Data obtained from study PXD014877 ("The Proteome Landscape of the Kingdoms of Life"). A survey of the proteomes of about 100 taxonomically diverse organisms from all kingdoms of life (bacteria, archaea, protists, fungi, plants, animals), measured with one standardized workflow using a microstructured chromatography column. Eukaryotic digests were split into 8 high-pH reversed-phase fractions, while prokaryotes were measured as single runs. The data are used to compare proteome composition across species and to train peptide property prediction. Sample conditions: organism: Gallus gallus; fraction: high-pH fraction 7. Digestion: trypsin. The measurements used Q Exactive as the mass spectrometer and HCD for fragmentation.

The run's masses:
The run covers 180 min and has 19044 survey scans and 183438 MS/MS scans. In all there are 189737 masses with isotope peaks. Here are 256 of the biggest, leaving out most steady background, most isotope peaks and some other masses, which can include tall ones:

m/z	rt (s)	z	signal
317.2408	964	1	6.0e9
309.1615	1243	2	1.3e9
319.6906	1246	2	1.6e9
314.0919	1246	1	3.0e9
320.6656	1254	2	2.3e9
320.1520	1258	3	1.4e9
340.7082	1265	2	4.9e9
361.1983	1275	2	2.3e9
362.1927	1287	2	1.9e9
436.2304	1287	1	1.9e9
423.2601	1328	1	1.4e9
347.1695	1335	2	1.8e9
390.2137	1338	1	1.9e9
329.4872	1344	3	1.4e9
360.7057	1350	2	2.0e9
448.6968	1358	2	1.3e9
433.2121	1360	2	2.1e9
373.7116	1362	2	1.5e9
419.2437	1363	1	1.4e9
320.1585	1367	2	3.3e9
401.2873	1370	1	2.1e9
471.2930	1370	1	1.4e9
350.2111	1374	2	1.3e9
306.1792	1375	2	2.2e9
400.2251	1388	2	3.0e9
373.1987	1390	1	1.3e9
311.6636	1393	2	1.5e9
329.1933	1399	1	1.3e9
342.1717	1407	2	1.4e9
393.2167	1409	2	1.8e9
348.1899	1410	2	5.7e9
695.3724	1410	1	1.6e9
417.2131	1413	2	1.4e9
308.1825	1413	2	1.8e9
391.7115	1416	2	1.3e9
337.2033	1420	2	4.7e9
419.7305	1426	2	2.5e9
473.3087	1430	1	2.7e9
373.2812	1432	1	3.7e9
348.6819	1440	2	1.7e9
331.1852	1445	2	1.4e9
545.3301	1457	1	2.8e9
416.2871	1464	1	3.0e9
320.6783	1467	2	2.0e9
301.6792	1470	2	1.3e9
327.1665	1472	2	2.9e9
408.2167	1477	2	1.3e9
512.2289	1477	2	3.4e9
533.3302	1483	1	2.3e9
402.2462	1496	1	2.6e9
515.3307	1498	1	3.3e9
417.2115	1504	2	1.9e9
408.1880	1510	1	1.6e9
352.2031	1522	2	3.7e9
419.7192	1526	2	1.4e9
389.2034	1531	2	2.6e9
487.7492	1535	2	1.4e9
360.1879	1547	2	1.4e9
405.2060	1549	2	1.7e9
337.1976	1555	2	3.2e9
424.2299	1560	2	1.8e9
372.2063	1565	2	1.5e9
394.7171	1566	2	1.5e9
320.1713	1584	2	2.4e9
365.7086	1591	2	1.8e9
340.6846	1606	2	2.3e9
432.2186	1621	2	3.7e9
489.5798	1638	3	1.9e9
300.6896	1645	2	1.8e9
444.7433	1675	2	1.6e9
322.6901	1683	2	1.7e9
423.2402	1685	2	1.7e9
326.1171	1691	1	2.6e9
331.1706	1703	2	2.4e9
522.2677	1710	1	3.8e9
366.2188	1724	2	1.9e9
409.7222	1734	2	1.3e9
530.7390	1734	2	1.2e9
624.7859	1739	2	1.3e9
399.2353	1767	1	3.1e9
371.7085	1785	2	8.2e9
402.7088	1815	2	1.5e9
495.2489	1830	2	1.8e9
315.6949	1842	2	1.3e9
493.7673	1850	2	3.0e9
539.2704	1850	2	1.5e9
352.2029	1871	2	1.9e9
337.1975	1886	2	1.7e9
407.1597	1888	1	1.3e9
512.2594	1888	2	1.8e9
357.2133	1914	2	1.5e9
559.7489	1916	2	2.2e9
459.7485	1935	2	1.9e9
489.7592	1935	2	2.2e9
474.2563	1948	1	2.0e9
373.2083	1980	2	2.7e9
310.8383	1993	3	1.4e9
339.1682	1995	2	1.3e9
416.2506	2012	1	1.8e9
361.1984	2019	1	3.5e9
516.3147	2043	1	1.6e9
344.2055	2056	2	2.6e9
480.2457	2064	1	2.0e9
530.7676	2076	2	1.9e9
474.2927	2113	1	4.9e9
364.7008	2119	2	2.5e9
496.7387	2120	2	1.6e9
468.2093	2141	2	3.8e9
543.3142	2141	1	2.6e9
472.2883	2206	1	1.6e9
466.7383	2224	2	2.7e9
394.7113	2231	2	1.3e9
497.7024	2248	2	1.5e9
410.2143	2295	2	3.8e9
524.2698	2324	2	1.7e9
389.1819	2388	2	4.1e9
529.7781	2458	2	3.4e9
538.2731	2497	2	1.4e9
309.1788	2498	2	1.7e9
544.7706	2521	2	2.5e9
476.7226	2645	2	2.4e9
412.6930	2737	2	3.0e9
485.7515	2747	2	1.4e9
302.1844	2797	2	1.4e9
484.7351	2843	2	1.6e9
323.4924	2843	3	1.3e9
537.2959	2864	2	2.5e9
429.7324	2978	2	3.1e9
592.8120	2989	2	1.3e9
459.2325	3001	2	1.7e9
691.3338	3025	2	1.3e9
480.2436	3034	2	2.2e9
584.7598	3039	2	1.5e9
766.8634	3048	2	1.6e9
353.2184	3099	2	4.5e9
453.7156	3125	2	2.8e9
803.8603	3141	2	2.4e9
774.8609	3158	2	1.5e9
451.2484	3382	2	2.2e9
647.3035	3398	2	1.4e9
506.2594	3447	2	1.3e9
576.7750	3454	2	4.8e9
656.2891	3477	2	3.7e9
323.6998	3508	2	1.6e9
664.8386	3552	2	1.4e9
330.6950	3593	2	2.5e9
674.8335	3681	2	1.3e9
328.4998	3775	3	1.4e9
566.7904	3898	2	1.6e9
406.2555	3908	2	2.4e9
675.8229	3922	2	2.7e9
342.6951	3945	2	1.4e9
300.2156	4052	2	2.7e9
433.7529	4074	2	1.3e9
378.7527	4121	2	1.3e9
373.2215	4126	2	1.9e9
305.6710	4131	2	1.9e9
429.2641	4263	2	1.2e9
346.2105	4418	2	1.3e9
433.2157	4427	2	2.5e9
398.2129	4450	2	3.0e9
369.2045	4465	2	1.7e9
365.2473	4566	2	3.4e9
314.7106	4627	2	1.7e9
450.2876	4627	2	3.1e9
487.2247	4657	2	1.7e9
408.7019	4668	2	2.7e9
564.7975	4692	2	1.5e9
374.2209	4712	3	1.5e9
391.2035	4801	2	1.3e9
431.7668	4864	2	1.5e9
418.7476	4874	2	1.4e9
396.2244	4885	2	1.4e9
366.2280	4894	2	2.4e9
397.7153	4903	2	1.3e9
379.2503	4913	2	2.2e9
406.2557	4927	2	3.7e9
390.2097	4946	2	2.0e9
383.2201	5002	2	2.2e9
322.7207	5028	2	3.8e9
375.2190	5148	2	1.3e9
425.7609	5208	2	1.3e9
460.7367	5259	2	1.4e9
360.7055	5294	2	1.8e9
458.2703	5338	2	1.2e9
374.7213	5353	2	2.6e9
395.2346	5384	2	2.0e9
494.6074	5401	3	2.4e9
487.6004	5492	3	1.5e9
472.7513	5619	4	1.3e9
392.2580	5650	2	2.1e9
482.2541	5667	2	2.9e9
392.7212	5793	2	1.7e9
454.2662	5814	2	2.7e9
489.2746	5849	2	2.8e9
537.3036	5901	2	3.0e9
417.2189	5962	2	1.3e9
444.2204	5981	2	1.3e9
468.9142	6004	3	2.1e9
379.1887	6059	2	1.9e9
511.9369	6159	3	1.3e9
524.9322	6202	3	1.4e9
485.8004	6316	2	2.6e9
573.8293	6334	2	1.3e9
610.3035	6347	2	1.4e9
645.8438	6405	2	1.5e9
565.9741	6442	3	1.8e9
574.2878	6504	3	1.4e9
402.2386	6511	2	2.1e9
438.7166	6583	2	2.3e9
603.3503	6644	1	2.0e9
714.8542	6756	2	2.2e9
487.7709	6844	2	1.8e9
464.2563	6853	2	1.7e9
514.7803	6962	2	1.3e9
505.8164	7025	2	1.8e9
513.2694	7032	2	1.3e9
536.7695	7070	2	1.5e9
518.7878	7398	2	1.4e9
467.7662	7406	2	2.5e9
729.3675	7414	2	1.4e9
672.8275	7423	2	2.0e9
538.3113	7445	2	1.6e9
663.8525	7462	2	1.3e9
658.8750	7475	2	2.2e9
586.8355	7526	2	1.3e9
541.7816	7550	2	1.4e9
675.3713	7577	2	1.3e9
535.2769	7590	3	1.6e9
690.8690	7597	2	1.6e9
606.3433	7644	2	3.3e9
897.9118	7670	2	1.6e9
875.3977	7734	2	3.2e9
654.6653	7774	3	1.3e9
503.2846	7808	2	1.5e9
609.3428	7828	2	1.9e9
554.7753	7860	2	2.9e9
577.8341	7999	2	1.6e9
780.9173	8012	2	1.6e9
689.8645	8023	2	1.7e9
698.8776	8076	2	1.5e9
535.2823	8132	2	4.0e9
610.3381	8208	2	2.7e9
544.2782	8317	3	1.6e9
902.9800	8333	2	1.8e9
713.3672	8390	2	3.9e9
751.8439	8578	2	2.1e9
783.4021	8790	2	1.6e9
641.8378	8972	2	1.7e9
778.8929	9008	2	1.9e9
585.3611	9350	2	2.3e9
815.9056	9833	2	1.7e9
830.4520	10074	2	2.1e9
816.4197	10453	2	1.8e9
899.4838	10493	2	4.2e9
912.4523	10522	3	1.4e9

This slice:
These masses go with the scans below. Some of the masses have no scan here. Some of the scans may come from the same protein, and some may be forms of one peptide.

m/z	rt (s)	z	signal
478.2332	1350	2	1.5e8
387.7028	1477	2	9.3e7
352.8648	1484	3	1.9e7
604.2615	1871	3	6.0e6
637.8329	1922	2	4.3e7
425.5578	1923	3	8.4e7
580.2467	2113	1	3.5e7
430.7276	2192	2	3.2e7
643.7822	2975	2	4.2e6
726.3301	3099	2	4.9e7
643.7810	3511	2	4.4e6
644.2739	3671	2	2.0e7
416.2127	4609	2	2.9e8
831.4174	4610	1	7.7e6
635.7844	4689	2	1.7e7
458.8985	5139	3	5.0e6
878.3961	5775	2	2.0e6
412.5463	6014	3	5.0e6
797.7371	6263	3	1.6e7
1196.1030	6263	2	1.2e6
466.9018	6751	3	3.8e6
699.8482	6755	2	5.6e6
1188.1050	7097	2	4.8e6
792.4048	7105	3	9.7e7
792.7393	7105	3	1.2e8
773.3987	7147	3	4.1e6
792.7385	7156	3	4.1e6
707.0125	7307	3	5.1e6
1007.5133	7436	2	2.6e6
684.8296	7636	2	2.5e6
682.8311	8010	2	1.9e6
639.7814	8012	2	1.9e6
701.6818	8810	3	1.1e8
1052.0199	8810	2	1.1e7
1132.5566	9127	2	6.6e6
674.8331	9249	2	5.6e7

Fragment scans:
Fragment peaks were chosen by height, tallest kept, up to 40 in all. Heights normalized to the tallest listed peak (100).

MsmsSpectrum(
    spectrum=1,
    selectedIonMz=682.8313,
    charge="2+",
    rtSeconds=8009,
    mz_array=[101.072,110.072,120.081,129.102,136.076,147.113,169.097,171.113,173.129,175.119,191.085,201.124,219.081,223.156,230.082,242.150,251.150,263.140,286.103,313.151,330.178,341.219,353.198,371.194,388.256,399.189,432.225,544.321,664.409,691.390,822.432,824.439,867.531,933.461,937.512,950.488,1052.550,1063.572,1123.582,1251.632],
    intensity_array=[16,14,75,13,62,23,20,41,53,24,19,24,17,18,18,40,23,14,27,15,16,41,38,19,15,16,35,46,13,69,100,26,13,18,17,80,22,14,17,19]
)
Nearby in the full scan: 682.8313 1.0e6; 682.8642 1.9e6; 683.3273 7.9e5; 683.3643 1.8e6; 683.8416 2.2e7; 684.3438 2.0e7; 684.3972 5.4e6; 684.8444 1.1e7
Fragment ions: y1 147.113; y3 341.219; b2 219.081; y1-H2O 129.102; a2 191.085; imm. F 120.081
Proposed peptide: M(ox)AFTEWIEPPK
Chance of being right: 90%
Source protein: SNF2 related chromatin remodeling ATPase 5 (SMARCA5, A0A8V0Y5Z2)
Likely interfering peptide: IGAADLC(cam)YIAAVK/2 at m/z 682.86, with b2 171.113; b3 242.150; y4 388.256; y7 824.439; y8 937.512; y9 1052.550; y10 1123.582; y12 1251.632

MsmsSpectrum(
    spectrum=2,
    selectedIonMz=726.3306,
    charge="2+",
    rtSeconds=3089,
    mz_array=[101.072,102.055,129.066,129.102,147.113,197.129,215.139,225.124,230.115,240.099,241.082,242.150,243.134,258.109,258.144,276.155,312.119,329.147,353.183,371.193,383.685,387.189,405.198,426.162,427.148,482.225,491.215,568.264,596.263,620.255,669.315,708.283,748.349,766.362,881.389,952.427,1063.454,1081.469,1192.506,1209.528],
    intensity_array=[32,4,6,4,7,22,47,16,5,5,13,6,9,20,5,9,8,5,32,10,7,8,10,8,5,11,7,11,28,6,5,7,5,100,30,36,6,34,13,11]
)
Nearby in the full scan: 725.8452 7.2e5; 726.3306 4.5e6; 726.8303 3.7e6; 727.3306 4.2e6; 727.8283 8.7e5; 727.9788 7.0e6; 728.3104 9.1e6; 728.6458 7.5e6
Fragment ions: y1 147.113; y2 276.155; y3 405.198; y4 568.264; y5 669.315; y6 766.362; y6++ 383.685; y7 881.389; y8 952.427; y9 1081.469; y10 1209.528; b2 243.134; b3 371.193; y1-H2O 129.102; y2-H2O 258.144; y3-H2O 387.189; y6-H2O 748.349; y9-H2O 1063.454; y10-NH3 1192.506; y10-H2O++ 596.263; b2-H2O 225.124; b3-H2O 353.183; b4-H2O 482.225; a1 102.055; a2 215.139; QE-CO internal 230.115; QE-H2O internal 240.099; IQ internal 242.150; QE internal 258.109; QEA internal 329.147; PTYE internal 491.215; PTYEE internal 620.255; imm. Q 101.072
Proposed peptide: EIQEADPTYEEK
Chance of being right: 99%
Source protein: SNF2 related chromatin remodeling ATPase 5 (SMARCA5, A0A8V0Y5Z2)

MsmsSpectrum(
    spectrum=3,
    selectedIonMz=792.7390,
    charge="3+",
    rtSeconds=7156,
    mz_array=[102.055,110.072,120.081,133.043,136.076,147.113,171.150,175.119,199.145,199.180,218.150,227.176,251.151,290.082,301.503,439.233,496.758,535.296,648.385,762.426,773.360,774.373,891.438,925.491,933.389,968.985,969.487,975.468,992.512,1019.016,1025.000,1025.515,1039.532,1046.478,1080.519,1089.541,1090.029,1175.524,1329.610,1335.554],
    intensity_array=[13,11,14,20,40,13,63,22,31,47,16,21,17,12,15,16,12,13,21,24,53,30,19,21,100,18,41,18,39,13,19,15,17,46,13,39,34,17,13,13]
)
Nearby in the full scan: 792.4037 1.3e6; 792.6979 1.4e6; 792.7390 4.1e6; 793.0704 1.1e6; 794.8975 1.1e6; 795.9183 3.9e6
Fragment ions: y1 147.113; y2 218.150; y9 992.512; y9++ 496.758; b2 227.176; a2 199.180; imm. F 120.081
Proposed peptide: LIGDAAK(cm)NQVAMNPTNTVFDAK
Chance of being right: 35%
Source protein: Heat shock cognate 71 kDa protein (HSPA8, O73885) (or a close relative), if the peptide is right

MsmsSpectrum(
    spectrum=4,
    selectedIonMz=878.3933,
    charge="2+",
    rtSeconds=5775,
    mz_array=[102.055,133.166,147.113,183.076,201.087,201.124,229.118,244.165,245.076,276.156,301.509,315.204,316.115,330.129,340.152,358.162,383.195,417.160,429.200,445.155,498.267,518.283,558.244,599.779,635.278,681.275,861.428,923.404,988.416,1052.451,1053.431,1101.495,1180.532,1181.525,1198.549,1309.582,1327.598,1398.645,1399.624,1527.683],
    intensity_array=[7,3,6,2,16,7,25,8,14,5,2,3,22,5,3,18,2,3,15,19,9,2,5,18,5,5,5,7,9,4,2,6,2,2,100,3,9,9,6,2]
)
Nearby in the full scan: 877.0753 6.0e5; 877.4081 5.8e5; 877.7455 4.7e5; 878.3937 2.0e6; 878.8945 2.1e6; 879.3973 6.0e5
Fragment ions: y1 147.113; y2 276.156; y4 518.283; y8 988.416; y9 1101.495; y10 1198.549; y10++ 599.779; y11 1327.598; y12 1398.645; y13 1527.683; b2 229.118; b3 358.162; b4 429.200; b5 558.244; y10-H2O 1180.532; y10-NH3 1181.525; y11-H2O 1309.582; b3-H2O 340.152; a2 201.124; EA-H2O internal 183.076; EA internal 201.087; DE internal 245.076; DEA internal 316.115; EAE internal 330.129; DEAE internal 445.155; PLN(-nh3)DEE internal 681.275; imm. E 102.055
Proposed peptide: IDEAEPLN(-nh3)DEELEEK
Chance of being right: 70%
Source protein: SNF2 related chromatin remodeling ATPase 5 (SMARCA5, A0A8V0Y5Z2), if the peptide is right

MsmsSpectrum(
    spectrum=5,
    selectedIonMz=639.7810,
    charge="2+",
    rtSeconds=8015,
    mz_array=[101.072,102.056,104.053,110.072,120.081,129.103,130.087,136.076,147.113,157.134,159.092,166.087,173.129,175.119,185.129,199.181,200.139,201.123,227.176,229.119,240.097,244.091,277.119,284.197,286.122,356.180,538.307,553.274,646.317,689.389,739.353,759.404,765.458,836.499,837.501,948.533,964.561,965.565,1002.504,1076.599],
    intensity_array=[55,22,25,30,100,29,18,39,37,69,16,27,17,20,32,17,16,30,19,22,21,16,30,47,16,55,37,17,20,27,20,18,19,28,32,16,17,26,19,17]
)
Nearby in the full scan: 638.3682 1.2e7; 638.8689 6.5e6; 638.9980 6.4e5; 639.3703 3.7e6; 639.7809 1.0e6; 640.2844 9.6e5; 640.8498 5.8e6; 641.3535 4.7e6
Fragment ions: y1 166.087; b5 553.274; b6 739.353; y2-H2O 277.119; imm. E 102.056; imm. M 104.053; imm. H 110.072; imm. F 120.081; imm. W 159.092
Proposed peptide: STLHNWMNEF
Chance of being right: 65%
Source protein: SNF2 related chromatin remodeling ATPase 5 (SMARCA5, A0A8V0Y5Z2), if the peptide is right

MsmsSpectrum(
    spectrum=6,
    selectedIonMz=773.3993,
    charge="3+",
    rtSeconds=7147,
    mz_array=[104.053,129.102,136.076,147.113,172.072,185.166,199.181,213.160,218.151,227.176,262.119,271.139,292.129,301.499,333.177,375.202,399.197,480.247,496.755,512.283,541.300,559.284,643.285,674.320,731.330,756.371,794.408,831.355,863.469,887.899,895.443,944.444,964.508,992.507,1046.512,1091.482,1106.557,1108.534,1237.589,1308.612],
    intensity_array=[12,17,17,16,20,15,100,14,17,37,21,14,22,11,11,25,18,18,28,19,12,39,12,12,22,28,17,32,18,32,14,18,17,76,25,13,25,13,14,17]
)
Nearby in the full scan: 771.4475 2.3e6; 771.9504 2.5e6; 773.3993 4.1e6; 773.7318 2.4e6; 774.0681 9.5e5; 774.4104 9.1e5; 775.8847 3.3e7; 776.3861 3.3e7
Fragment ions: y1 147.113; y2 218.151; y3 333.177; y4 480.247; y7 794.408; y8 895.443; y9 992.507; y9++ 496.755; y10 1106.557; y11 1237.589; y12 1308.612; y20++ 1046.512; b2 227.176; b6 541.300; y1-H2O 129.102; a2 199.181; imm. M 104.053
Proposed peptide: LIGDAAKNQVAMNPTNTVFDAK
Chance of being right: 99%
Source protein: Heat shock cognate 71 kDa protein (HSPA8, O73885) (or a close relative)

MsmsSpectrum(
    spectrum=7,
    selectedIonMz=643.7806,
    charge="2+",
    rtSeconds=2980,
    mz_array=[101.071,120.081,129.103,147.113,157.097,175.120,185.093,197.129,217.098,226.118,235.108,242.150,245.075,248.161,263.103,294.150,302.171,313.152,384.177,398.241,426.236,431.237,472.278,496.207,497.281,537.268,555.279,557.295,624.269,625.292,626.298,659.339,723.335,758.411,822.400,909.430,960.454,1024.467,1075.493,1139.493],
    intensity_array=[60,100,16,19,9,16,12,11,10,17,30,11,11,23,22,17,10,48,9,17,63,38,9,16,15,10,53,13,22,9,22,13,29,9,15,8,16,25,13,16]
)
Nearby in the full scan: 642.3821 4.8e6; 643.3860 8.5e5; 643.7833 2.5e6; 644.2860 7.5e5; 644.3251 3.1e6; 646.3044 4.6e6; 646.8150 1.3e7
Fragment ions: y1 147.113; y2 294.150; y4 496.207; y5 624.269; y6 723.335; y7 822.400; y8 909.430; y9 1024.467; y10 1139.493; b2 263.103; y1-H2O 129.103; y6-CH4SO 659.339; y7-CH4SO 758.411; y10-CH4SO 1075.493; a2 235.108; imm. Q 101.071; imm. F 120.081
Proposed peptide: FDDSVVQSDM(ox)K
Chance of being right: 99%
Source protein: Heat shock cognate 71 kDa protein (HSPA8, O73885)

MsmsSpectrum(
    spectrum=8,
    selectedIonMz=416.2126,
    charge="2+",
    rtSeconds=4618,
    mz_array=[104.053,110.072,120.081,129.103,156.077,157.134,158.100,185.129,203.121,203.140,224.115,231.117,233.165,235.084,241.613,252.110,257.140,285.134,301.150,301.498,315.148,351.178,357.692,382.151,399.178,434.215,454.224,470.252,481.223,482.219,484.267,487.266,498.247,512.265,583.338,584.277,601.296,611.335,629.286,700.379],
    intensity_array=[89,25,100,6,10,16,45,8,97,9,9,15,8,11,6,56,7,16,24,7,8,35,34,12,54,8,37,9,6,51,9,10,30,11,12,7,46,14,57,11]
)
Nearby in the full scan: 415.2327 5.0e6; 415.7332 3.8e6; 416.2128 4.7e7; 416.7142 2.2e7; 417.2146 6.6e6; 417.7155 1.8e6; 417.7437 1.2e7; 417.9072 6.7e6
Fragment ions: y2 203.140; y4 487.266; y6 700.379; b2 231.117; b4 482.219; b4++ 241.613; b5 629.286; b5++ 315.148; y2-H2O 185.129; a2 203.121; a4 454.224; a5 601.296; NH-CO internal 224.115; NH internal 252.110; HF-CO internal 257.140; HF internal 285.134; VNH internal 351.178; NHF internal 399.178; VNHF internal 498.247; NHFI internal 512.265; imm. M 104.053; imm. H 110.072; imm. F 120.081
Proposed peptide: MVNHFIA
Chance of being right: 90%
Source protein: a variant or close relative of Heat shock cognate 71 kDa protein (HSPA8, O73885)

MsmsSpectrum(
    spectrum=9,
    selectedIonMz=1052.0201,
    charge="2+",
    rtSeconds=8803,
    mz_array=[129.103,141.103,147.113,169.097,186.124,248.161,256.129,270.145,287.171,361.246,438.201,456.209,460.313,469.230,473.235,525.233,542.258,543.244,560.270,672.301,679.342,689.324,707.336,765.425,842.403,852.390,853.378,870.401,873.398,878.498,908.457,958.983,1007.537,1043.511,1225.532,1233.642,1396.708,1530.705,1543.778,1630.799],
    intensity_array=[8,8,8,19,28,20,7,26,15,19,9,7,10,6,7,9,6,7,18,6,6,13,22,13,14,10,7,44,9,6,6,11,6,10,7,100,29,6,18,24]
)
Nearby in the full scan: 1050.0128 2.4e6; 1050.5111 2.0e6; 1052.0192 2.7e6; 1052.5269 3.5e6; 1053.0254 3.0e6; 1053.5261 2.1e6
Fragment ions: y1 147.113; y2 248.161; y3 361.246; y4 460.313; y7 765.425; y8 878.498; y9 1007.537; y11 1233.642; y12 1396.708; y13 1543.778; y14 1630.799; y15++ 908.457; y16++ 958.983; b4 473.235; b5 560.270; b6 707.336; b7 870.401; b10 1225.532; y1-H2O 129.103; b4-NH3 456.209; b5-H2O 542.258; b5-NH3 543.244; b6-H2O 689.324; b7-H2O 852.390; b7-NH3 853.378; a6 679.342; a7 842.403; prec-NH3++ 1043.511; TK(cam) internal 287.171; PEEI internal 469.230
Proposed peptide: GETK(cam)SFYPEEISSMVLTK
Chance of being right: 70%
Source protein: Heat shock cognate 71 kDa protein (HSPA8, O73885), if the peptide is right

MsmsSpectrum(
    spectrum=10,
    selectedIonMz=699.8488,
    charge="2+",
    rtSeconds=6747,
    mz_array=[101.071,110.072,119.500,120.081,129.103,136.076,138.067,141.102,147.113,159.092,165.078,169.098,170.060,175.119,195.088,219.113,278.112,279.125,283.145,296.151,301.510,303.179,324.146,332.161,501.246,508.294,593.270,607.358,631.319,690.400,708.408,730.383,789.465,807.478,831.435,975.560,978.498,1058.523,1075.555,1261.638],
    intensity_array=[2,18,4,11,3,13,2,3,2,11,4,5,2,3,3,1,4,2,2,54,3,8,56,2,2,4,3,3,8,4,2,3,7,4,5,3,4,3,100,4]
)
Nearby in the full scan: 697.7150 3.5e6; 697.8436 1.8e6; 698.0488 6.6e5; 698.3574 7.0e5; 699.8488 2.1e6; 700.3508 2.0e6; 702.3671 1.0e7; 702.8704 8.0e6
Fragment ions: y1 175.119; y3 303.179; y6 631.319; y7 730.383; y8 831.435; y9 978.498; y10 1075.555; y11 1261.638; b2 324.146; y10-NH3 1058.523; a2 296.151; imm. H 110.072; imm. F 120.081; imm. W 159.092
Proposed peptide: HWPFTVVNDAGR
Chance of being right: 99%
Source protein: Heat shock cognate 71 kDa protein (HSPA8, O73885)

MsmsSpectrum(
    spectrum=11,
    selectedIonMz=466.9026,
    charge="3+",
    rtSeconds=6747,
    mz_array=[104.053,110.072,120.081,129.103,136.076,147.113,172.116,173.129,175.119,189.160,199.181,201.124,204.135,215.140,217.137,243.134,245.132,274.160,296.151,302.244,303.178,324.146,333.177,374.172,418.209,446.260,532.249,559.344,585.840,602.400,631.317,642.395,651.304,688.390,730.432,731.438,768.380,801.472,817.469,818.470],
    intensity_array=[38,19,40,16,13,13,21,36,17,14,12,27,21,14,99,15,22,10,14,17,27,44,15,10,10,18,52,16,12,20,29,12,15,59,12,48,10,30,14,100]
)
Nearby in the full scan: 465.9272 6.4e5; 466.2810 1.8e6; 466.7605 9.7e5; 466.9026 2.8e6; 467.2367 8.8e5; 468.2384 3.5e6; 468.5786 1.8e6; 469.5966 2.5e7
The same neutral mass as scan 10, at another charge and at about the same time. Shared peaks include that scan's b2, y1, y3 and y6.
Fragment ions: y1 175.119; y3 303.178; y4 418.209; y5 532.249; y6 631.317; b2 324.146; b6 768.380; b5-H2O 651.304; a2 296.151; imm. H 110.072; imm. F 120.081
Proposed peptide: HWPFTVVNDAGR
Chance of being right: 99%
Source protein: Heat shock cognate 71 kDa protein (HSPA8, O73885)

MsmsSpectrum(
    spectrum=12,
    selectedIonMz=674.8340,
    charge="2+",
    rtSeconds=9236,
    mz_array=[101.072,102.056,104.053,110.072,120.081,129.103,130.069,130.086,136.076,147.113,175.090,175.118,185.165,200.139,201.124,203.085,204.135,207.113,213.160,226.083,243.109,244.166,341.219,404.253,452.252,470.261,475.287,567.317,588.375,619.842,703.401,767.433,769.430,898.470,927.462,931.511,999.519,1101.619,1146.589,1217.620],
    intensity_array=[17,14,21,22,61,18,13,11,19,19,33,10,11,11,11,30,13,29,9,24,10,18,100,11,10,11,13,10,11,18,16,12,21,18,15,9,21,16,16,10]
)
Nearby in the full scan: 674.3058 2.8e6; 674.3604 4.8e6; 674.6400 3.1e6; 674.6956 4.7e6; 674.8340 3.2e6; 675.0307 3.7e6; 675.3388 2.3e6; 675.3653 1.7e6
Relative to scan 1, this peptide measures about 15.99 Da lighter. The peaks in common include that scan's y1 and y3. Moved by the same mass: that scan's b2 to 203.085.
Fragment ions: y1 147.113; y2 244.166; y3 341.219; y4 470.261; y6 769.430; y7 898.470; y8 999.519; y9 1146.589; y10 1217.620; b2 203.085; y1-H2O 129.103; y1-NH3 130.086; y4-H2O 452.252; a2 175.090; imm. E 102.056; imm. M 104.053; imm. F 120.081
Proposed peptide: MAFTEWIEPPK
Chance of being right: 99%
Source protein: SNF2 related chromatin remodeling ATPase 5 (SMARCA5, A0A8V0Y5Z2)

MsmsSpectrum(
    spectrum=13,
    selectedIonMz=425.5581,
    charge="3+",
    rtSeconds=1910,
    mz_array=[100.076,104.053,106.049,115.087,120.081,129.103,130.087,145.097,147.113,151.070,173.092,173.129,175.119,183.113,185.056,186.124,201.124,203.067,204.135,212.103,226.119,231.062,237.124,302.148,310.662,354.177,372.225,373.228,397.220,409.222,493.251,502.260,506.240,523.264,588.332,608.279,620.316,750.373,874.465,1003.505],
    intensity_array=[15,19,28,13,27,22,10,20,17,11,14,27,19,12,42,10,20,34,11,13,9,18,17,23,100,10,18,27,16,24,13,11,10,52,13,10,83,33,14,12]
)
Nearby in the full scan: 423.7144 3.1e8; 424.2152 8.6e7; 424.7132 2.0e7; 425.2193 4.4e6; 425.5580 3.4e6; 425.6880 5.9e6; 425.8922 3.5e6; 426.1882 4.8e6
Fragment ions: y1 147.113; y2 204.135; y7 874.465; y8 1003.505; y8++ 502.260; b2 173.092; y1-H2O 129.103; y1-NH3 130.087; y2-H2O 186.124; y8-H2O++ 493.251; a2 145.097
Proposed peptide: ATVEDEK(cam)LQGK
Chance of being right: 35%
Source protein: a variant or close relative of Heat shock cognate 71 kDa protein (HSPA8, O73885), if the peptide is right

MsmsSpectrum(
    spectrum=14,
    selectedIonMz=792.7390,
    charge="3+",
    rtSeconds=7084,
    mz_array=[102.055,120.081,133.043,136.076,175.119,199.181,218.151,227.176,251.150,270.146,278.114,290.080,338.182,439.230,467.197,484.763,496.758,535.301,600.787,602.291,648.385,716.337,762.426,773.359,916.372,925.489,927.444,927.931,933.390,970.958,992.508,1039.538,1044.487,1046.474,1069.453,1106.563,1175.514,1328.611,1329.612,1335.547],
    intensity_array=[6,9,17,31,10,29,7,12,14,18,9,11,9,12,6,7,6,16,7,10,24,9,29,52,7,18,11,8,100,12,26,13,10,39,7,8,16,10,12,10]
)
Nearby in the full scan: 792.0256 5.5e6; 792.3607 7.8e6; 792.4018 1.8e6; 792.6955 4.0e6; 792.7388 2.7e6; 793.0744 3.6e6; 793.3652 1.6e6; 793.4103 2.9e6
Fragment ions: y2 218.151; y9 992.508; y9++ 496.758; b2 227.176; y8-H2O++ 439.230; a2 199.181; imm. F 120.081
Proposed peptide: LIGDAAK(cm)NQVAMNPTNTVFDAK
Chance of being right: 30%
Source protein: Heat shock cognate 71 kDa protein (HSPA8, O73885) (or a close relative), if the peptide is right

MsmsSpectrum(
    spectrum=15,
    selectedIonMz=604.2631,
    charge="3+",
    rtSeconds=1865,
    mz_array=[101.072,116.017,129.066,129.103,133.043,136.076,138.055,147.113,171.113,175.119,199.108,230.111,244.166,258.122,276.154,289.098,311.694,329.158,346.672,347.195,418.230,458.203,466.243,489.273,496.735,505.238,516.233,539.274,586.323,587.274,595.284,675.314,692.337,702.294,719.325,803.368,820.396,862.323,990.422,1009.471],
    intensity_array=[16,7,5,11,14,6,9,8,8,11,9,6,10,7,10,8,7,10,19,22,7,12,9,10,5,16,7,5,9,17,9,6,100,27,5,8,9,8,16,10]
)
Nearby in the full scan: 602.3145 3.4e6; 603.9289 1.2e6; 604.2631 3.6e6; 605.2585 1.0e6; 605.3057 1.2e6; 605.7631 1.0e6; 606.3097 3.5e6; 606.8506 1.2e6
Fragment ions: y1 175.119; y3 466.243; y4 595.284; y5 692.337; y5++ 346.672; y6 820.396; b4 516.233; b5 587.274; b6 702.294; b7 862.323; y5-NH3 675.314; y6-NH3 803.368; C(cam)Q internal 289.098; imm. Q 101.072; imm. C(cam) 133.043; imm. Y 136.076
Proposed peptide: KEEEADC(cam)QQPEQYR with an M+1 precursor
Chance of being right: 99%
Source protein: Pleckstrin homology domain-containing family F member 1 (PLEKHF1, A0A8V0ZPT2)

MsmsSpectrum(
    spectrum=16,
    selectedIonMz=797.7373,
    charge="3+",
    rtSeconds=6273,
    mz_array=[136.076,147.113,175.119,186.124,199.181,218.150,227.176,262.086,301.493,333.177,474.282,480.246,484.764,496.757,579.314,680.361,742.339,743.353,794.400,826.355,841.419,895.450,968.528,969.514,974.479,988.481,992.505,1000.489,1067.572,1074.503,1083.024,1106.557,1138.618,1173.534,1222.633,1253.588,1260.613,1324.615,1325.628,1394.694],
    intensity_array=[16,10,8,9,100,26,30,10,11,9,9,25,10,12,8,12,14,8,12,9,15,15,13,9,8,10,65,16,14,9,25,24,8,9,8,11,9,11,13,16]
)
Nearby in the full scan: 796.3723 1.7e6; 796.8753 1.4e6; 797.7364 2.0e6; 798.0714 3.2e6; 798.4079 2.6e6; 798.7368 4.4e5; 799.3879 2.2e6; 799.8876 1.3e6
Compared with scan 6, this peptide measures about 73.01 Da heavier. The peaks in common include scan 6's y2, y3, y4, y7, y8, y9, y9++ and y10. Moved by the same mass, divided by the ion's charge: that scan's y20++ to 1083.024.
Fragment ions: y1 147.113; y2 218.150; y3 333.177; y4 480.246; y5 579.314; y6 680.361; y7 794.400; y8 895.450; y9 992.505; y9++ 496.757; y10 1106.557; y11 1253.588; y12 1324.615; y20++ 1083.024; b2 227.176; b9 968.528; b9++ 484.764; b10 1067.572; b11 1138.618; y9-H2O 974.479; y18-NH3++ 988.481; y20-NH3++ 1074.503; a2 199.181; M(ox)N internal 262.086; y12 M+1 1325.628
Proposed peptide: LIGDAAK(cam)NQVAM(ox)NPTNTVFDAK
Chance of being right: 65%
Source protein: Heat shock cognate 71 kDa protein (HSPA8, O73885) (or a close relative), if the peptide is right

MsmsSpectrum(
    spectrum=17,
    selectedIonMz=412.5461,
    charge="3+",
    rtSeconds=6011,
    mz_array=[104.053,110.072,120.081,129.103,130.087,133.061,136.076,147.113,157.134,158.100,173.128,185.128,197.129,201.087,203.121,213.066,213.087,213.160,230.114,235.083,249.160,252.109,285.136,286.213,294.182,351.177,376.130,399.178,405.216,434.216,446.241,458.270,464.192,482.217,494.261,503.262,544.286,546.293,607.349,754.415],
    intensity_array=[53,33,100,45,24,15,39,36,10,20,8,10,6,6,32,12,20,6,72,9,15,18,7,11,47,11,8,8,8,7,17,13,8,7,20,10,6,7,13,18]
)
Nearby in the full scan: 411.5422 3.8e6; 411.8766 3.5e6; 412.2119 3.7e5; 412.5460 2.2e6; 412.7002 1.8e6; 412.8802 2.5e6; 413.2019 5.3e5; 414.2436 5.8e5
Fragment ions: y1 147.113; y2 294.182; y4 494.261; y5 607.349; y6 754.415; y7++ 446.241; y8++ 503.262; b4 482.217; y1-H2O 129.103; y1-NH3 130.087; y3-H2O 405.216; y9-NH3++ 544.286; a2 203.121; IA-CO internal 157.134; IA internal 185.128; AE internal 201.087; NH internal 252.109; HF internal 285.136; VNH internal 351.177; NHF internal 399.178; imm. M 104.053; imm. H 110.072; imm. F 120.081
Proposed peptide: MVNHFIAEFK
Chance of being right: 99%
Source protein: a variant or close relative of Heat shock cognate 71 kDa protein (HSPA8, O73885)

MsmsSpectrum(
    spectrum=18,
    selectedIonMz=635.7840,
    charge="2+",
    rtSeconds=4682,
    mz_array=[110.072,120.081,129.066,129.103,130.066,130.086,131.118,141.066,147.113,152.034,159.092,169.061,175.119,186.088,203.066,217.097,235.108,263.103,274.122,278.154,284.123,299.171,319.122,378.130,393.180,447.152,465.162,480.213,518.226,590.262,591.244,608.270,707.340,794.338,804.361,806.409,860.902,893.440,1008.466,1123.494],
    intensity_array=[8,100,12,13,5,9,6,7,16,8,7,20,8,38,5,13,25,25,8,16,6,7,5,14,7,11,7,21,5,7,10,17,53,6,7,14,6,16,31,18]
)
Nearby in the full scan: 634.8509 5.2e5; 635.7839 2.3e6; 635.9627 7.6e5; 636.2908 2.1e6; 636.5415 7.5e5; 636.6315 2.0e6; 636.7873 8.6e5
Against scan 7, the neutral mass is about 15.99 Da lighter. Shared peaks include scan 7's b2 and y1. Moved by the same mass: that scan's y2 to 278.154, y4 to 480.213, y5 to 608.270, y6 to 707.340, y7 to 806.409.
Fragment ions: y1 147.113; y2 278.154; y3 393.180; y4 480.213; y5 608.270; y6 707.340; y7 806.409; y8 893.440; y9 1008.466; y10 1123.494; b2 263.103; b3 378.130; b4 465.162; y1-H2O 129.103; y1-NH3 130.086; y5-H2O 590.262; y5-NH3 591.244; b4-H2O 447.152; a2 235.108; DS internal 203.066; imm. F 120.081
Proposed peptide: FDDSVVQSDMK
Chance of being right: 99%
Source protein: Heat shock cognate 71 kDa protein (HSPA8, O73885)

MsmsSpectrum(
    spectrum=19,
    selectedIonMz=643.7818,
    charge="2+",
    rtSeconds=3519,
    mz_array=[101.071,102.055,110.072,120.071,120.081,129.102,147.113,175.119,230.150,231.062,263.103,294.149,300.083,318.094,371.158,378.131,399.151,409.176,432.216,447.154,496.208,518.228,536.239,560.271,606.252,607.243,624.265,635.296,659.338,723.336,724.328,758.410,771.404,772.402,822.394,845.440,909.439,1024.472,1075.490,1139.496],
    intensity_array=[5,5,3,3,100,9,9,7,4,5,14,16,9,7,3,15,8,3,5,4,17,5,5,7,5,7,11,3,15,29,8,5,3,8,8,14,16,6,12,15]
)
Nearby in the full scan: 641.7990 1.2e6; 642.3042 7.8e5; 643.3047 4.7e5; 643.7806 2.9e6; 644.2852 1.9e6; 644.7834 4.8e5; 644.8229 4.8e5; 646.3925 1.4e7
Same precursor as scan 7, but 9 min later. Recurring here: that scan's y2, y4, y5, y6, y7, y8, y9 and y10.
Fragment ions: y1 147.113; y2 294.149; y3 409.176; y4 496.208; y5 624.265; y6 723.336; y7 822.394; y8 909.439; y9 1024.472; y10 1139.496; b2 263.103; b3 378.131; y1-H2O 129.102; y2-CH4SO 230.150; y5-CH4SO 560.271; y5-H2O 606.252; y5-NH3 607.243; y6-CH4SO 659.338; y7-CH4SO 758.410; y8-CH4SO 845.440; y10-CH4SO 1075.490; b4-H2O 447.154; DD internal 231.062; DDS-H2O internal 300.083; DDS internal 318.094; imm. Q 101.071; imm. F 120.081
Proposed peptide: FDDSVVQSDM(ox)K
Chance of being right: 99%
Source protein: Heat shock cognate 71 kDa protein (HSPA8, O73885)

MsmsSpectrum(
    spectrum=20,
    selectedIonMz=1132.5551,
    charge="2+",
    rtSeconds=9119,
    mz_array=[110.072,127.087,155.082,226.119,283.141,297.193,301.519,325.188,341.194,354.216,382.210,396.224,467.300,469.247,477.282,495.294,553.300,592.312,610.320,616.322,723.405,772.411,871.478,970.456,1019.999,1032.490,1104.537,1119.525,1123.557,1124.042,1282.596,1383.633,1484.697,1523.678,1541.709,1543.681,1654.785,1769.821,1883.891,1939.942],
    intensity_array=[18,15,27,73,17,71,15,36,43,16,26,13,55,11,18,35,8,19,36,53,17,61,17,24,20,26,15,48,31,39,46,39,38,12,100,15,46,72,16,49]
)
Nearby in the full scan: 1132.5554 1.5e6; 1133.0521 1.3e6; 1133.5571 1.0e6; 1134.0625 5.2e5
Fragment ions: nothing assigned
Proposed peptide: unknown

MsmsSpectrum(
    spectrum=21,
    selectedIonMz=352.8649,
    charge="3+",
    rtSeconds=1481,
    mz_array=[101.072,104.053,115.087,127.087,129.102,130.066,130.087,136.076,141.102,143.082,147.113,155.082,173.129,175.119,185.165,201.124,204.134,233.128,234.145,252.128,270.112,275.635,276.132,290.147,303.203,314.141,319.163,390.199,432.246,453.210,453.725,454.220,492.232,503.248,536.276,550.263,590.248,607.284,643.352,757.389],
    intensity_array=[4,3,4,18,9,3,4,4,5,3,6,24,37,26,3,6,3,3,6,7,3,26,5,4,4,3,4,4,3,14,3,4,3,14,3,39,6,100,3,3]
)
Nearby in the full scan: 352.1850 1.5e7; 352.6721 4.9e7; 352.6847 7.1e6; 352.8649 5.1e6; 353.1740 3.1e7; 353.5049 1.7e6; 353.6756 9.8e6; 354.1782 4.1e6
Fragment ions: y1 147.113; y6 643.352; y7 757.389; b2 201.124; y1-H2O 129.102; y1-NH3 130.087; a2 173.129
Proposed peptide: TVVNDAGRPK
Chance of being right: 55%
Source protein: Heat shock cognate 71 kDa protein (HSPA8, O73885), if the peptide is right

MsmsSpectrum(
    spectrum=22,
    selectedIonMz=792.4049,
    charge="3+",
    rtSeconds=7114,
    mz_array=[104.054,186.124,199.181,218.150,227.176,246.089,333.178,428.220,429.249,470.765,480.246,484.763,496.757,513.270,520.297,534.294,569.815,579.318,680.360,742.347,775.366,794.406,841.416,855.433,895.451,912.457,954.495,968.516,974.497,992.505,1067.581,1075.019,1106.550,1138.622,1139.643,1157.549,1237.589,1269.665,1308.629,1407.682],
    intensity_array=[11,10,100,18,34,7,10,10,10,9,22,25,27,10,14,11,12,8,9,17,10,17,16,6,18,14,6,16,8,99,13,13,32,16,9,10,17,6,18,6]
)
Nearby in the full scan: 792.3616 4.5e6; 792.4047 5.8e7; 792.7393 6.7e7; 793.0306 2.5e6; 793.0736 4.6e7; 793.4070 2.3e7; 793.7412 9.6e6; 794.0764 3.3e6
Against scan 6, the neutral mass is about 57.02 Da heavier. Recurring here: scan 6's y4, y7, y8, y9, y9++, y10, y11 and y12. Shifted by that mass, divided by the ion's charge: scan 6's y20++ to 1075.019.
Fragment ions: y2 218.150; y3 333.178; y4 480.246; y5 579.318; y6 680.360; y7 794.406; y8 895.451; y9 992.505; y9++ 496.757; y10 1106.550; y11 1237.589; y12 1308.629; y13 1407.682; y20++ 1075.019; b2 227.176; b9 968.516; b9++ 484.763; b10 1067.581; b10++ 534.294; b11 1138.622; b11++ 569.815; b12 1269.665; y9-H2O 974.497; a2 199.181; MN internal 246.089; PTNTV internal 513.270; imm. M 104.054
Proposed peptide: LIGDAAK(cam)NQVAMNPTNTVFDAK
Chance of being right: 65%
Source protein: Heat shock cognate 71 kDa protein (HSPA8, O73885) (or a close relative), if the peptide is right

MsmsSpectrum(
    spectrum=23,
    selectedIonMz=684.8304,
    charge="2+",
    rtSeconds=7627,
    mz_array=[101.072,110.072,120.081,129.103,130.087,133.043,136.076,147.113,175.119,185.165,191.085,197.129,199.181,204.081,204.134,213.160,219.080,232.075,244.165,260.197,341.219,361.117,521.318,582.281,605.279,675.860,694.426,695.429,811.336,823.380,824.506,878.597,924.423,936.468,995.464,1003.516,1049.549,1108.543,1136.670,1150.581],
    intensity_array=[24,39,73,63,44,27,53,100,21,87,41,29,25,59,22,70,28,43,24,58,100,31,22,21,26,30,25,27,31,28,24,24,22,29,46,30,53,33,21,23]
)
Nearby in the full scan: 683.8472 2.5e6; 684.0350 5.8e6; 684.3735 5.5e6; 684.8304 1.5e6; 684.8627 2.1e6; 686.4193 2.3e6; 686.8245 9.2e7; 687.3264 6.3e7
Against scan 1, the neutral mass is about 4.00 Da heavier. Recurring here: scan 1's b2, y1 and y3.
Fragment ions: y1 147.113; y2 244.165; y3 341.219; y8 1003.516; y9 1150.581; b2 219.080; y1-H2O 129.103; y1-NH3 130.087; a2 191.085; imm. F 120.081
Proposed peptide: M(ox)AFTEW(kyn)IEPPK
Chance of being right: 85%
Source protein: SNF2 related chromatin remodeling ATPase 5 (SMARCA5, A0A8V0Y5Z2)

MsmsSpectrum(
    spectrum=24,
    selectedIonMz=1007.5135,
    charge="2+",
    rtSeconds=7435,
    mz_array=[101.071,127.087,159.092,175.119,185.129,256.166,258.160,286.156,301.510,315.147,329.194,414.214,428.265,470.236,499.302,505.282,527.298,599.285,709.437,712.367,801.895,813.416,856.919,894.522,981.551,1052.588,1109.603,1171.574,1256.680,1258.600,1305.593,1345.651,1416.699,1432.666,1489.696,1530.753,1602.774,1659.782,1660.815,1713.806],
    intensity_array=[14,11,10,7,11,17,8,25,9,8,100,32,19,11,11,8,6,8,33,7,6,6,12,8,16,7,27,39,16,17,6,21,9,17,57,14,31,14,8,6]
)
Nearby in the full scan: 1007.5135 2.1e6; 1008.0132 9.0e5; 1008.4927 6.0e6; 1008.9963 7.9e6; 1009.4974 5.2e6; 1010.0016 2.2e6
Fragment ions: y1 175.119; y3 329.194; y4 428.265; y5 499.302; y7 709.437; y9 894.522; y10 981.551; y11 1052.588; y12 1109.603; y13 1256.680; y14 1416.699; y15 1530.753; y16 1659.782; b2 185.129; b3 256.166; b13 1305.593; imm. Q 101.071
Proposed peptide: IAAVENC(cam)FGASGQPLAVPGR
Chance of being right: 99%
Source protein: Pleckstrin homology domain-containing family F member 1 (PLEKHF1, A0A8V0ZPT2)

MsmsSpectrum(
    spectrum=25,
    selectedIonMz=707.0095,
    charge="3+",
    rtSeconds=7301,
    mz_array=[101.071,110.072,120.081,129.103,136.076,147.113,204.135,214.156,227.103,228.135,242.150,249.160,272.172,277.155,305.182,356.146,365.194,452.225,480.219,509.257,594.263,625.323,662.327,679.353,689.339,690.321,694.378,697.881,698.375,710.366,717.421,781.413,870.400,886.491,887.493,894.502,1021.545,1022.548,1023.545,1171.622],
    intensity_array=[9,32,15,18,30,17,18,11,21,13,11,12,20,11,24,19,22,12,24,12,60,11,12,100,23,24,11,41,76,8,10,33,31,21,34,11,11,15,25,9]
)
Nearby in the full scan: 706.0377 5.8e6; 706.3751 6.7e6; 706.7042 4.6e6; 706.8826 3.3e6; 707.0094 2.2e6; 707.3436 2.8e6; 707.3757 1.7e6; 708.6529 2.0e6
Fragment ions: y1 147.113; y6 694.378; y7 781.413; y8 894.502; y9 1023.545; y11++ 625.323; b7 870.400; y1-H2O 129.103; PEE internal 356.146; imm. F 120.081; imm. Y 136.076
Proposed peptide: GETK(cam)SFYPEEISSM(ox)VLTK
Chance of being right: 30%
Runners-up: (cam)-GETKSFYPEEISSM(ox)VLTK [10%]
Source protein: Heat shock cognate 71 kDa protein (HSPA8, O73885), if the peptide is right

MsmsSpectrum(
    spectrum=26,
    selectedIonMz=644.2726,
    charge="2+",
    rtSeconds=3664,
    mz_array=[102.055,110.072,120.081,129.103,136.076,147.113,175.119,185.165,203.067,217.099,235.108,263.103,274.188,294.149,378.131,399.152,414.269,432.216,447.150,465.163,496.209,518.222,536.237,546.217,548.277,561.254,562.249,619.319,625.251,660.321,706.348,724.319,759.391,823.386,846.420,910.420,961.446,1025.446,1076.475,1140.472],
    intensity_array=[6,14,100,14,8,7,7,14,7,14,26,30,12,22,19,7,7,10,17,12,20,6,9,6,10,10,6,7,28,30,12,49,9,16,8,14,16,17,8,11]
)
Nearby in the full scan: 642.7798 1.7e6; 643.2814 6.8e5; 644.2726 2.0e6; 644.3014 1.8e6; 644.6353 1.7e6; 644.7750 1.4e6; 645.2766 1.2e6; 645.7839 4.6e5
Relative to scan 19, the neutral mass is about 0.98 Da heavier. Recurring here: that scan's b2, b3, y1, y2 and y4. Moved by the same mass: that scan's y5 to 625.251, y6 to 724.319, y7 to 823.386, y8 to 910.420, y9 to 1025.446.
Fragment ions: y1 147.113; y2 294.149; y4 496.209; y5 625.251; y6 724.319; y7 823.386; y8 910.420; y9 1025.446; y10 1140.472; b2 263.103; b3 378.131; b4 465.163; y1-H2O 129.103; y5-CH4SO 561.254; y6-CH4SO 660.321; y7-CH4SO 759.391; y8-CH4SO 846.420; y9-CH4SO 961.446; y10-CH4SO 1076.475; b4-H2O 447.150; b5-H2O 546.217; a2 235.108; DS internal 203.067; imm. F 120.081
Proposed peptide: FDDSVVQ(deam)SDM(ox)K
Chance of being right: 99%
Source protein: Heat shock cognate 71 kDa protein (HSPA8, O73885)

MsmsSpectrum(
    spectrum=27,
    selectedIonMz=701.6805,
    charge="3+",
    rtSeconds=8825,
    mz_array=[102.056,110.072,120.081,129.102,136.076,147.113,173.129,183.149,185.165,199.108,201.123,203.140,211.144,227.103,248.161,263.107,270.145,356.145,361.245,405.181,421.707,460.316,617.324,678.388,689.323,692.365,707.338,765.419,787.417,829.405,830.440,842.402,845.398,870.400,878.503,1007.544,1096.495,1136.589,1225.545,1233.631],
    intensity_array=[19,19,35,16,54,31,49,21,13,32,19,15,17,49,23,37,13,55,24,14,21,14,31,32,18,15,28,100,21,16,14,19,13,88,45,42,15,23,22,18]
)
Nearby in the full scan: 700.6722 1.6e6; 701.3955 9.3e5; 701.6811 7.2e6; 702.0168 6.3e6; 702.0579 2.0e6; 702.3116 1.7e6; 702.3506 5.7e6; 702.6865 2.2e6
Fragment ions: y1 147.113; y2 248.161; y3 361.245; y4 460.316; y6 678.388; y7 765.419; y8 878.503; y9 1007.544; y10 1136.589; y11 1233.631; y11++ 617.324; b6 707.338; b7 870.400; b9 1096.495; b10 1225.545; y1-H2O 129.102; b6-H2O 689.323; a7 842.402; IS-CO internal 173.129; PE-CO internal 199.108; IS internal 201.123; PE internal 227.103; PEE internal 356.145; SSMV internal 405.181; imm. E 102.056; imm. F 120.081; imm. Y 136.076
Proposed peptide: GETK(cam)SFYPEEISSMVLTK
Chance of being right: 60%
Runners-up: GE(cam)TKSFYPEEISSMVLTK [5%]; (cam)-GETKSFYPEEISSMVLTK [5%]
Source protein: Heat shock cognate 71 kDa protein (HSPA8, O73885), if the peptide is right

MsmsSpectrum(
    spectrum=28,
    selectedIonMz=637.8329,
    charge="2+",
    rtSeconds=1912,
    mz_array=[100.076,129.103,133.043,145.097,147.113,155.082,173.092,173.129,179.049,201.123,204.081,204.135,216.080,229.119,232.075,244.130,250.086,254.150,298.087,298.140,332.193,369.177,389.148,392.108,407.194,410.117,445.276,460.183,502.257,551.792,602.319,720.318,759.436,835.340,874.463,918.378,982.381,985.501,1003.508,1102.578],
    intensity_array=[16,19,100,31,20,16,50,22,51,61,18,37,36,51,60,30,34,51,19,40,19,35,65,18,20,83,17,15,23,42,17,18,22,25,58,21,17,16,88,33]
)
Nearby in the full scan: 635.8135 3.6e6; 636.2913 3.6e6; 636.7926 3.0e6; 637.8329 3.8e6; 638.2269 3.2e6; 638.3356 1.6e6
Fragment ions: y1 147.113; y2 204.135; y3 332.193; y4 445.276; y6 759.436; y7 874.463; y8 1003.508; y8++ 502.257; y9 1102.578; y9++ 551.792; y10++ 602.319; b2 173.092; y1-H2O 129.103; y8-H2O 985.501; b2-H2O 155.082; b3-H2O 254.150; a2 145.097
Proposed peptide: ATVEDEK(cam)LQGK
Chance of being right: 65%
Runners-up: ATVEDE(cam)KLQGK [5%]
Source protein: a variant or close relative of Heat shock cognate 71 kDa protein (HSPA8, O73885), if the peptide is right

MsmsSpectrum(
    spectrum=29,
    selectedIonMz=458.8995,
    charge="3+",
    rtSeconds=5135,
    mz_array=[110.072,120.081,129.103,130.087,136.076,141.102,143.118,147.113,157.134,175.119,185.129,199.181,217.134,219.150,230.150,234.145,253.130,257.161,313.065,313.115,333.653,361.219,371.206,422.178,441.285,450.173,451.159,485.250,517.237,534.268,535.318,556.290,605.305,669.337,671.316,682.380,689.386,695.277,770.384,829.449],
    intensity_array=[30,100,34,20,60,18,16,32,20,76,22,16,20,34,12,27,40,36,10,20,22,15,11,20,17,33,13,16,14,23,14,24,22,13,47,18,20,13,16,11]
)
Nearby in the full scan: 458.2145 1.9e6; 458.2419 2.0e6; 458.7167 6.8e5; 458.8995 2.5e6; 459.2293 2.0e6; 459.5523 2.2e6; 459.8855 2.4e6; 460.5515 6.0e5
Fragment ions: y1 175.119; y3 485.250; y4 556.290; y5 671.316; y6 770.384; b2 257.161; b3 371.206; b4 534.268; b5 605.305; b4-NH3 517.237; imm. F 120.081; imm. Y 136.076
Proposed peptide: K(cam)ANYAVDAYFR
Chance of being right: 50%
Runners-up: (cam)-KANYAVDAYFR [15%]
Source protein: SNF2 related chromatin remodeling ATPase 5 (SMARCA5, A0A8V0Y5Z2) (or a close relative), if the peptide is right

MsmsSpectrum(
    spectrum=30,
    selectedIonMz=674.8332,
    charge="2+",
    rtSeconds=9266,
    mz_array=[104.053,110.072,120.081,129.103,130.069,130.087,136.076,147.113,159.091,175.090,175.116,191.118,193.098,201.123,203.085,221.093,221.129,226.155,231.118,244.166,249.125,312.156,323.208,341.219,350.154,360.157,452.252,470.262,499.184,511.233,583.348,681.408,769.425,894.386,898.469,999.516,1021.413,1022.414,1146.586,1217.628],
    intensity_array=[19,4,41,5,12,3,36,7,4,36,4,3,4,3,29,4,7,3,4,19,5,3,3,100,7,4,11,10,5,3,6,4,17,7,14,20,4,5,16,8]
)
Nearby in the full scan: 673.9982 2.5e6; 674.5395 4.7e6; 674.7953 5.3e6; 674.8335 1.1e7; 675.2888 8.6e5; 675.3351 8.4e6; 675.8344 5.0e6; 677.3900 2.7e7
The same precursor as scan 12. Shared peaks include that scan's y2, y3, y4, y6, y7, y8, y9 and y10.
Fragment ions: y1 147.113; y2 244.166; y3 341.219; y4 470.262; y5 583.348; y6 769.425; y7 898.469; y8 999.516; y9 1146.586; y10 1217.628; b2 203.085; b3 350.154; y1-H2O 129.103; y1-NH3 130.087; y2-H2O 226.155; y3-H2O 323.208; y4-H2O 452.252; a2 175.090; FT-CO internal 221.129; FT internal 249.125; imm. M 104.053; imm. F 120.081; imm. W 159.091
Proposed peptide: MAFTEWIEPPK
Chance of being right: 99%
Source protein: SNF2 related chromatin remodeling ATPase 5 (SMARCA5, A0A8V0Y5Z2)

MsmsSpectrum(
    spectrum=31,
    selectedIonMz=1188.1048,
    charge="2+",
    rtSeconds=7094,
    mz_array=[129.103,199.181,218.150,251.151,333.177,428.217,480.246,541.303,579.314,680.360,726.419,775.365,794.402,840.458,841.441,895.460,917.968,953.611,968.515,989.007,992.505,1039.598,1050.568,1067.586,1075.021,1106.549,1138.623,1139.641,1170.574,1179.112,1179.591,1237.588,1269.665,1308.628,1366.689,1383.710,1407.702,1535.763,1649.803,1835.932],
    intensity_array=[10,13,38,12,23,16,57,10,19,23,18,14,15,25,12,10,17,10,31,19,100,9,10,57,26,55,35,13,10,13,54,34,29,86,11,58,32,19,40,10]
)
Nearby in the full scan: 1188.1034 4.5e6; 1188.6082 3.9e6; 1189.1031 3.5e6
Against scan 6, the neutral mass is about 57.02 Da heavier. Recurring here: that scan's y3, y4, y7, y8, y9, y10, y11 and y12. Shifted by that mass, divided by the ion's charge: that scan's y20++ to 1075.021.
Fragment ions: y2 218.150; y3 333.177; y4 480.246; y5 579.314; y6 680.360; y7 794.402; y8 895.460; y9 992.505; y10 1106.549; y11 1237.588; y12 1308.628; y13 1407.702; y14 1535.763; y15 1649.803; y16++ 917.968; y18++ 989.007; y20++ 1075.021; b6 541.303; b7 726.419; b8 840.458; b9 968.515; b10 1067.586; b11 1138.623; b12 1269.665; b13 1383.710; y1-H2O 129.103; b10-NH3 1050.568; b13-NH3 1366.689; a2 199.181; a10 1039.598; prec-H2O++ 1179.112; prec-NH3++ 1179.591
Proposed peptide: LIGDAAK(cam)NQVAMNPTNTVFDAK
Chance of being right: 90%
Source protein: Heat shock cognate 71 kDa protein (HSPA8, O73885) (or a close relative)

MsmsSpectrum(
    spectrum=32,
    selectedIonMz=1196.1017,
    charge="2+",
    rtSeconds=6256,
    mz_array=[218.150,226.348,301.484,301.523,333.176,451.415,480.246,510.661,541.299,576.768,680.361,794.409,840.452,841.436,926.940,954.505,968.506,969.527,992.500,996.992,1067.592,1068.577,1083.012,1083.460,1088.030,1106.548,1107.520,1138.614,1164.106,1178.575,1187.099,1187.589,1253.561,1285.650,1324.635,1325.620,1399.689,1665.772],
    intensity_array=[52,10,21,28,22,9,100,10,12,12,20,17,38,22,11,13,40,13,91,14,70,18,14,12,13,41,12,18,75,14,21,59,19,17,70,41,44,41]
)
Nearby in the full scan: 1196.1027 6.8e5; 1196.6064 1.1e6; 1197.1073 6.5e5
Against scan 31, the neutral mass is about 15.99 Da heavier. Recurring here: that scan's b11, y2, y3, y4, y6, y7, y9 and y10. Shifted by that mass: scan 31's b12 to 1285.650, b13 to 1399.689, y11 to 1253.561, y12 to 1324.635, y15 to 1665.772.
Fragment ions: y2 218.150; y3 333.176; y4 480.246; y6 680.361; y7 794.409; y9 992.500; y10 1106.548; y11 1253.561; y12 1324.635; y15 1665.772; y18++ 996.992; y20++ 1083.012; b6 541.299; b8 840.452; b9 968.506; b10 1067.592; b11 1138.614; b12 1285.650; b13 1399.689; prec-CH4SO++ 1164.106; prec-H2O++ 1187.099; prec-NH3++ 1187.589
Proposed peptide: LIGDAAK(cam)NQVAM(ox)NPTNTVFDAK
Chance of being right: 75%
Source protein: Heat shock cognate 71 kDa protein (HSPA8, O73885) (or a close relative), if the peptide is right

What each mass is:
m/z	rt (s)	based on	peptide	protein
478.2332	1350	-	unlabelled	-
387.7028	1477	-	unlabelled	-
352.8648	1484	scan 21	TVVNDAGRPK (uncertain)	HSPA8, if the peptide is right
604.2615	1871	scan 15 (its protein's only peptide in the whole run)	KEEEADC(cam)QQPEQYR with an M+1 precursor	PLEKHF1 (rests on one peptide)
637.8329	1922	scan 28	ATVEDEK(cam)LQGK (uncertain)	a variant or close relative of HSPA8, if the peptide is right
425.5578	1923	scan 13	ATVEDEK(cam)LQGK (only a guess)	a variant or close relative of HSPA8, if the peptide is right
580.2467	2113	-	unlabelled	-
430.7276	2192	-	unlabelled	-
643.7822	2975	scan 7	FDDSVVQSDM(ox)K	HSPA8
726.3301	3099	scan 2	EIQEADPTYEEK	SMARCA5
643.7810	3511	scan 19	FDDSVVQSDM(ox)K	HSPA8
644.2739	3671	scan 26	FDDSVVQ(deam)SDM(ox)K	HSPA8
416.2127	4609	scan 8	MVNHFIA	a variant or close relative of HSPA8
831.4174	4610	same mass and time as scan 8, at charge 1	MVNHFIA	a variant or close relative of HSPA8
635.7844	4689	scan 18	FDDSVVQSDMK	HSPA8
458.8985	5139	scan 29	K(cam)ANYAVDAYFR (uncertain)	SMARCA5 (or a close relative), if the peptide is right
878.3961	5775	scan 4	IDEAEPLN(-nh3)DEELEEK (uncertain)	SMARCA5, if the peptide is right
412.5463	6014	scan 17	MVNHFIAEFK	a variant or close relative of HSPA8
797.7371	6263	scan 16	LIGDAAK(cam)NQVAM(ox)NPTNTVFDAK (uncertain)	HSPA8 (or a close relative), if the peptide is right
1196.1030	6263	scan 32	LIGDAAK(cam)NQVAM(ox)NPTNTVFDAK (uncertain)	HSPA8 (or a close relative), if the peptide is right
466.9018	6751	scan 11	HWPFTVVNDAGR	HSPA8
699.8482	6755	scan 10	HWPFTVVNDAGR	HSPA8
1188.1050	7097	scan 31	LIGDAAK(cam)NQVAMNPTNTVFDAK	HSPA8 (or a close relative)
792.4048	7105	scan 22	LIGDAAK(cam)NQVAMNPTNTVFDAK (uncertain)	HSPA8 (or a close relative), if the peptide is right
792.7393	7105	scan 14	LIGDAAK(cm)NQVAMNPTNTVFDAK (only a guess)	HSPA8 (or a close relative), if the peptide is right
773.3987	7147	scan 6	LIGDAAKNQVAMNPTNTVFDAK	HSPA8 (or a close relative)
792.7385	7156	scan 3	LIGDAAK(cm)NQVAMNPTNTVFDAK (only a guess)	HSPA8 (or a close relative), if the peptide is right
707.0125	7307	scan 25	GETK(cam)SFYPEEISSM(ox)VLTK (only a guess)	HSPA8, if the peptide is right
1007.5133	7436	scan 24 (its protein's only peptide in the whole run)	IAAVENC(cam)FGASGQPLAVPGR	PLEKHF1 (rests on one peptide)
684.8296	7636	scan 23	M(ox)AFTEW(kyn)IEPPK	SMARCA5
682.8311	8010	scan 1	M(ox)AFTEWIEPPK	SMARCA5
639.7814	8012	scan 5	STLHNWMNEF (uncertain)	SMARCA5, if the peptide is right
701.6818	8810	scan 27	GETK(cam)SFYPEEISSMVLTK (uncertain)	HSPA8, if the peptide is right
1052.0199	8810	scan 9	GETK(cam)SFYPEEISSMVLTK (uncertain)	HSPA8, if the peptide is right
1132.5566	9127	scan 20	unlabelled	-
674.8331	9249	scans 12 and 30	MAFTEWIEPPK	SMARCA5

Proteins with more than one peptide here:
- Scans 1, 2, 12, 23 and 30: 2 peptides of SNF2 related chromatin remodeling ATPase 5 (SMARCA5, A0A8V0Y5Z2). These scans cover residues 57-68 and 710-720 of its 1038 residues. Scans 4, 5 and 29 may belong here too.
- Scans 6, 7, 8, 10, 11, 17, 18, 19, 26 and 31: 5 peptides of Heat shock cognate 71 kDa protein (HSPA8, O73885) or of its close relatives. Scans 3, 9, 13, 14, 16, 21, 22, 25, 27, 28 and 32 may belong here too.
- Scans 15 and 24: 2 peptides of Pleckstrin homology domain-containing family F member 1 (PLEKHF1, A0A8V0ZPT2). These scans cover residues 85-104 and 287-300 of its 343 residues.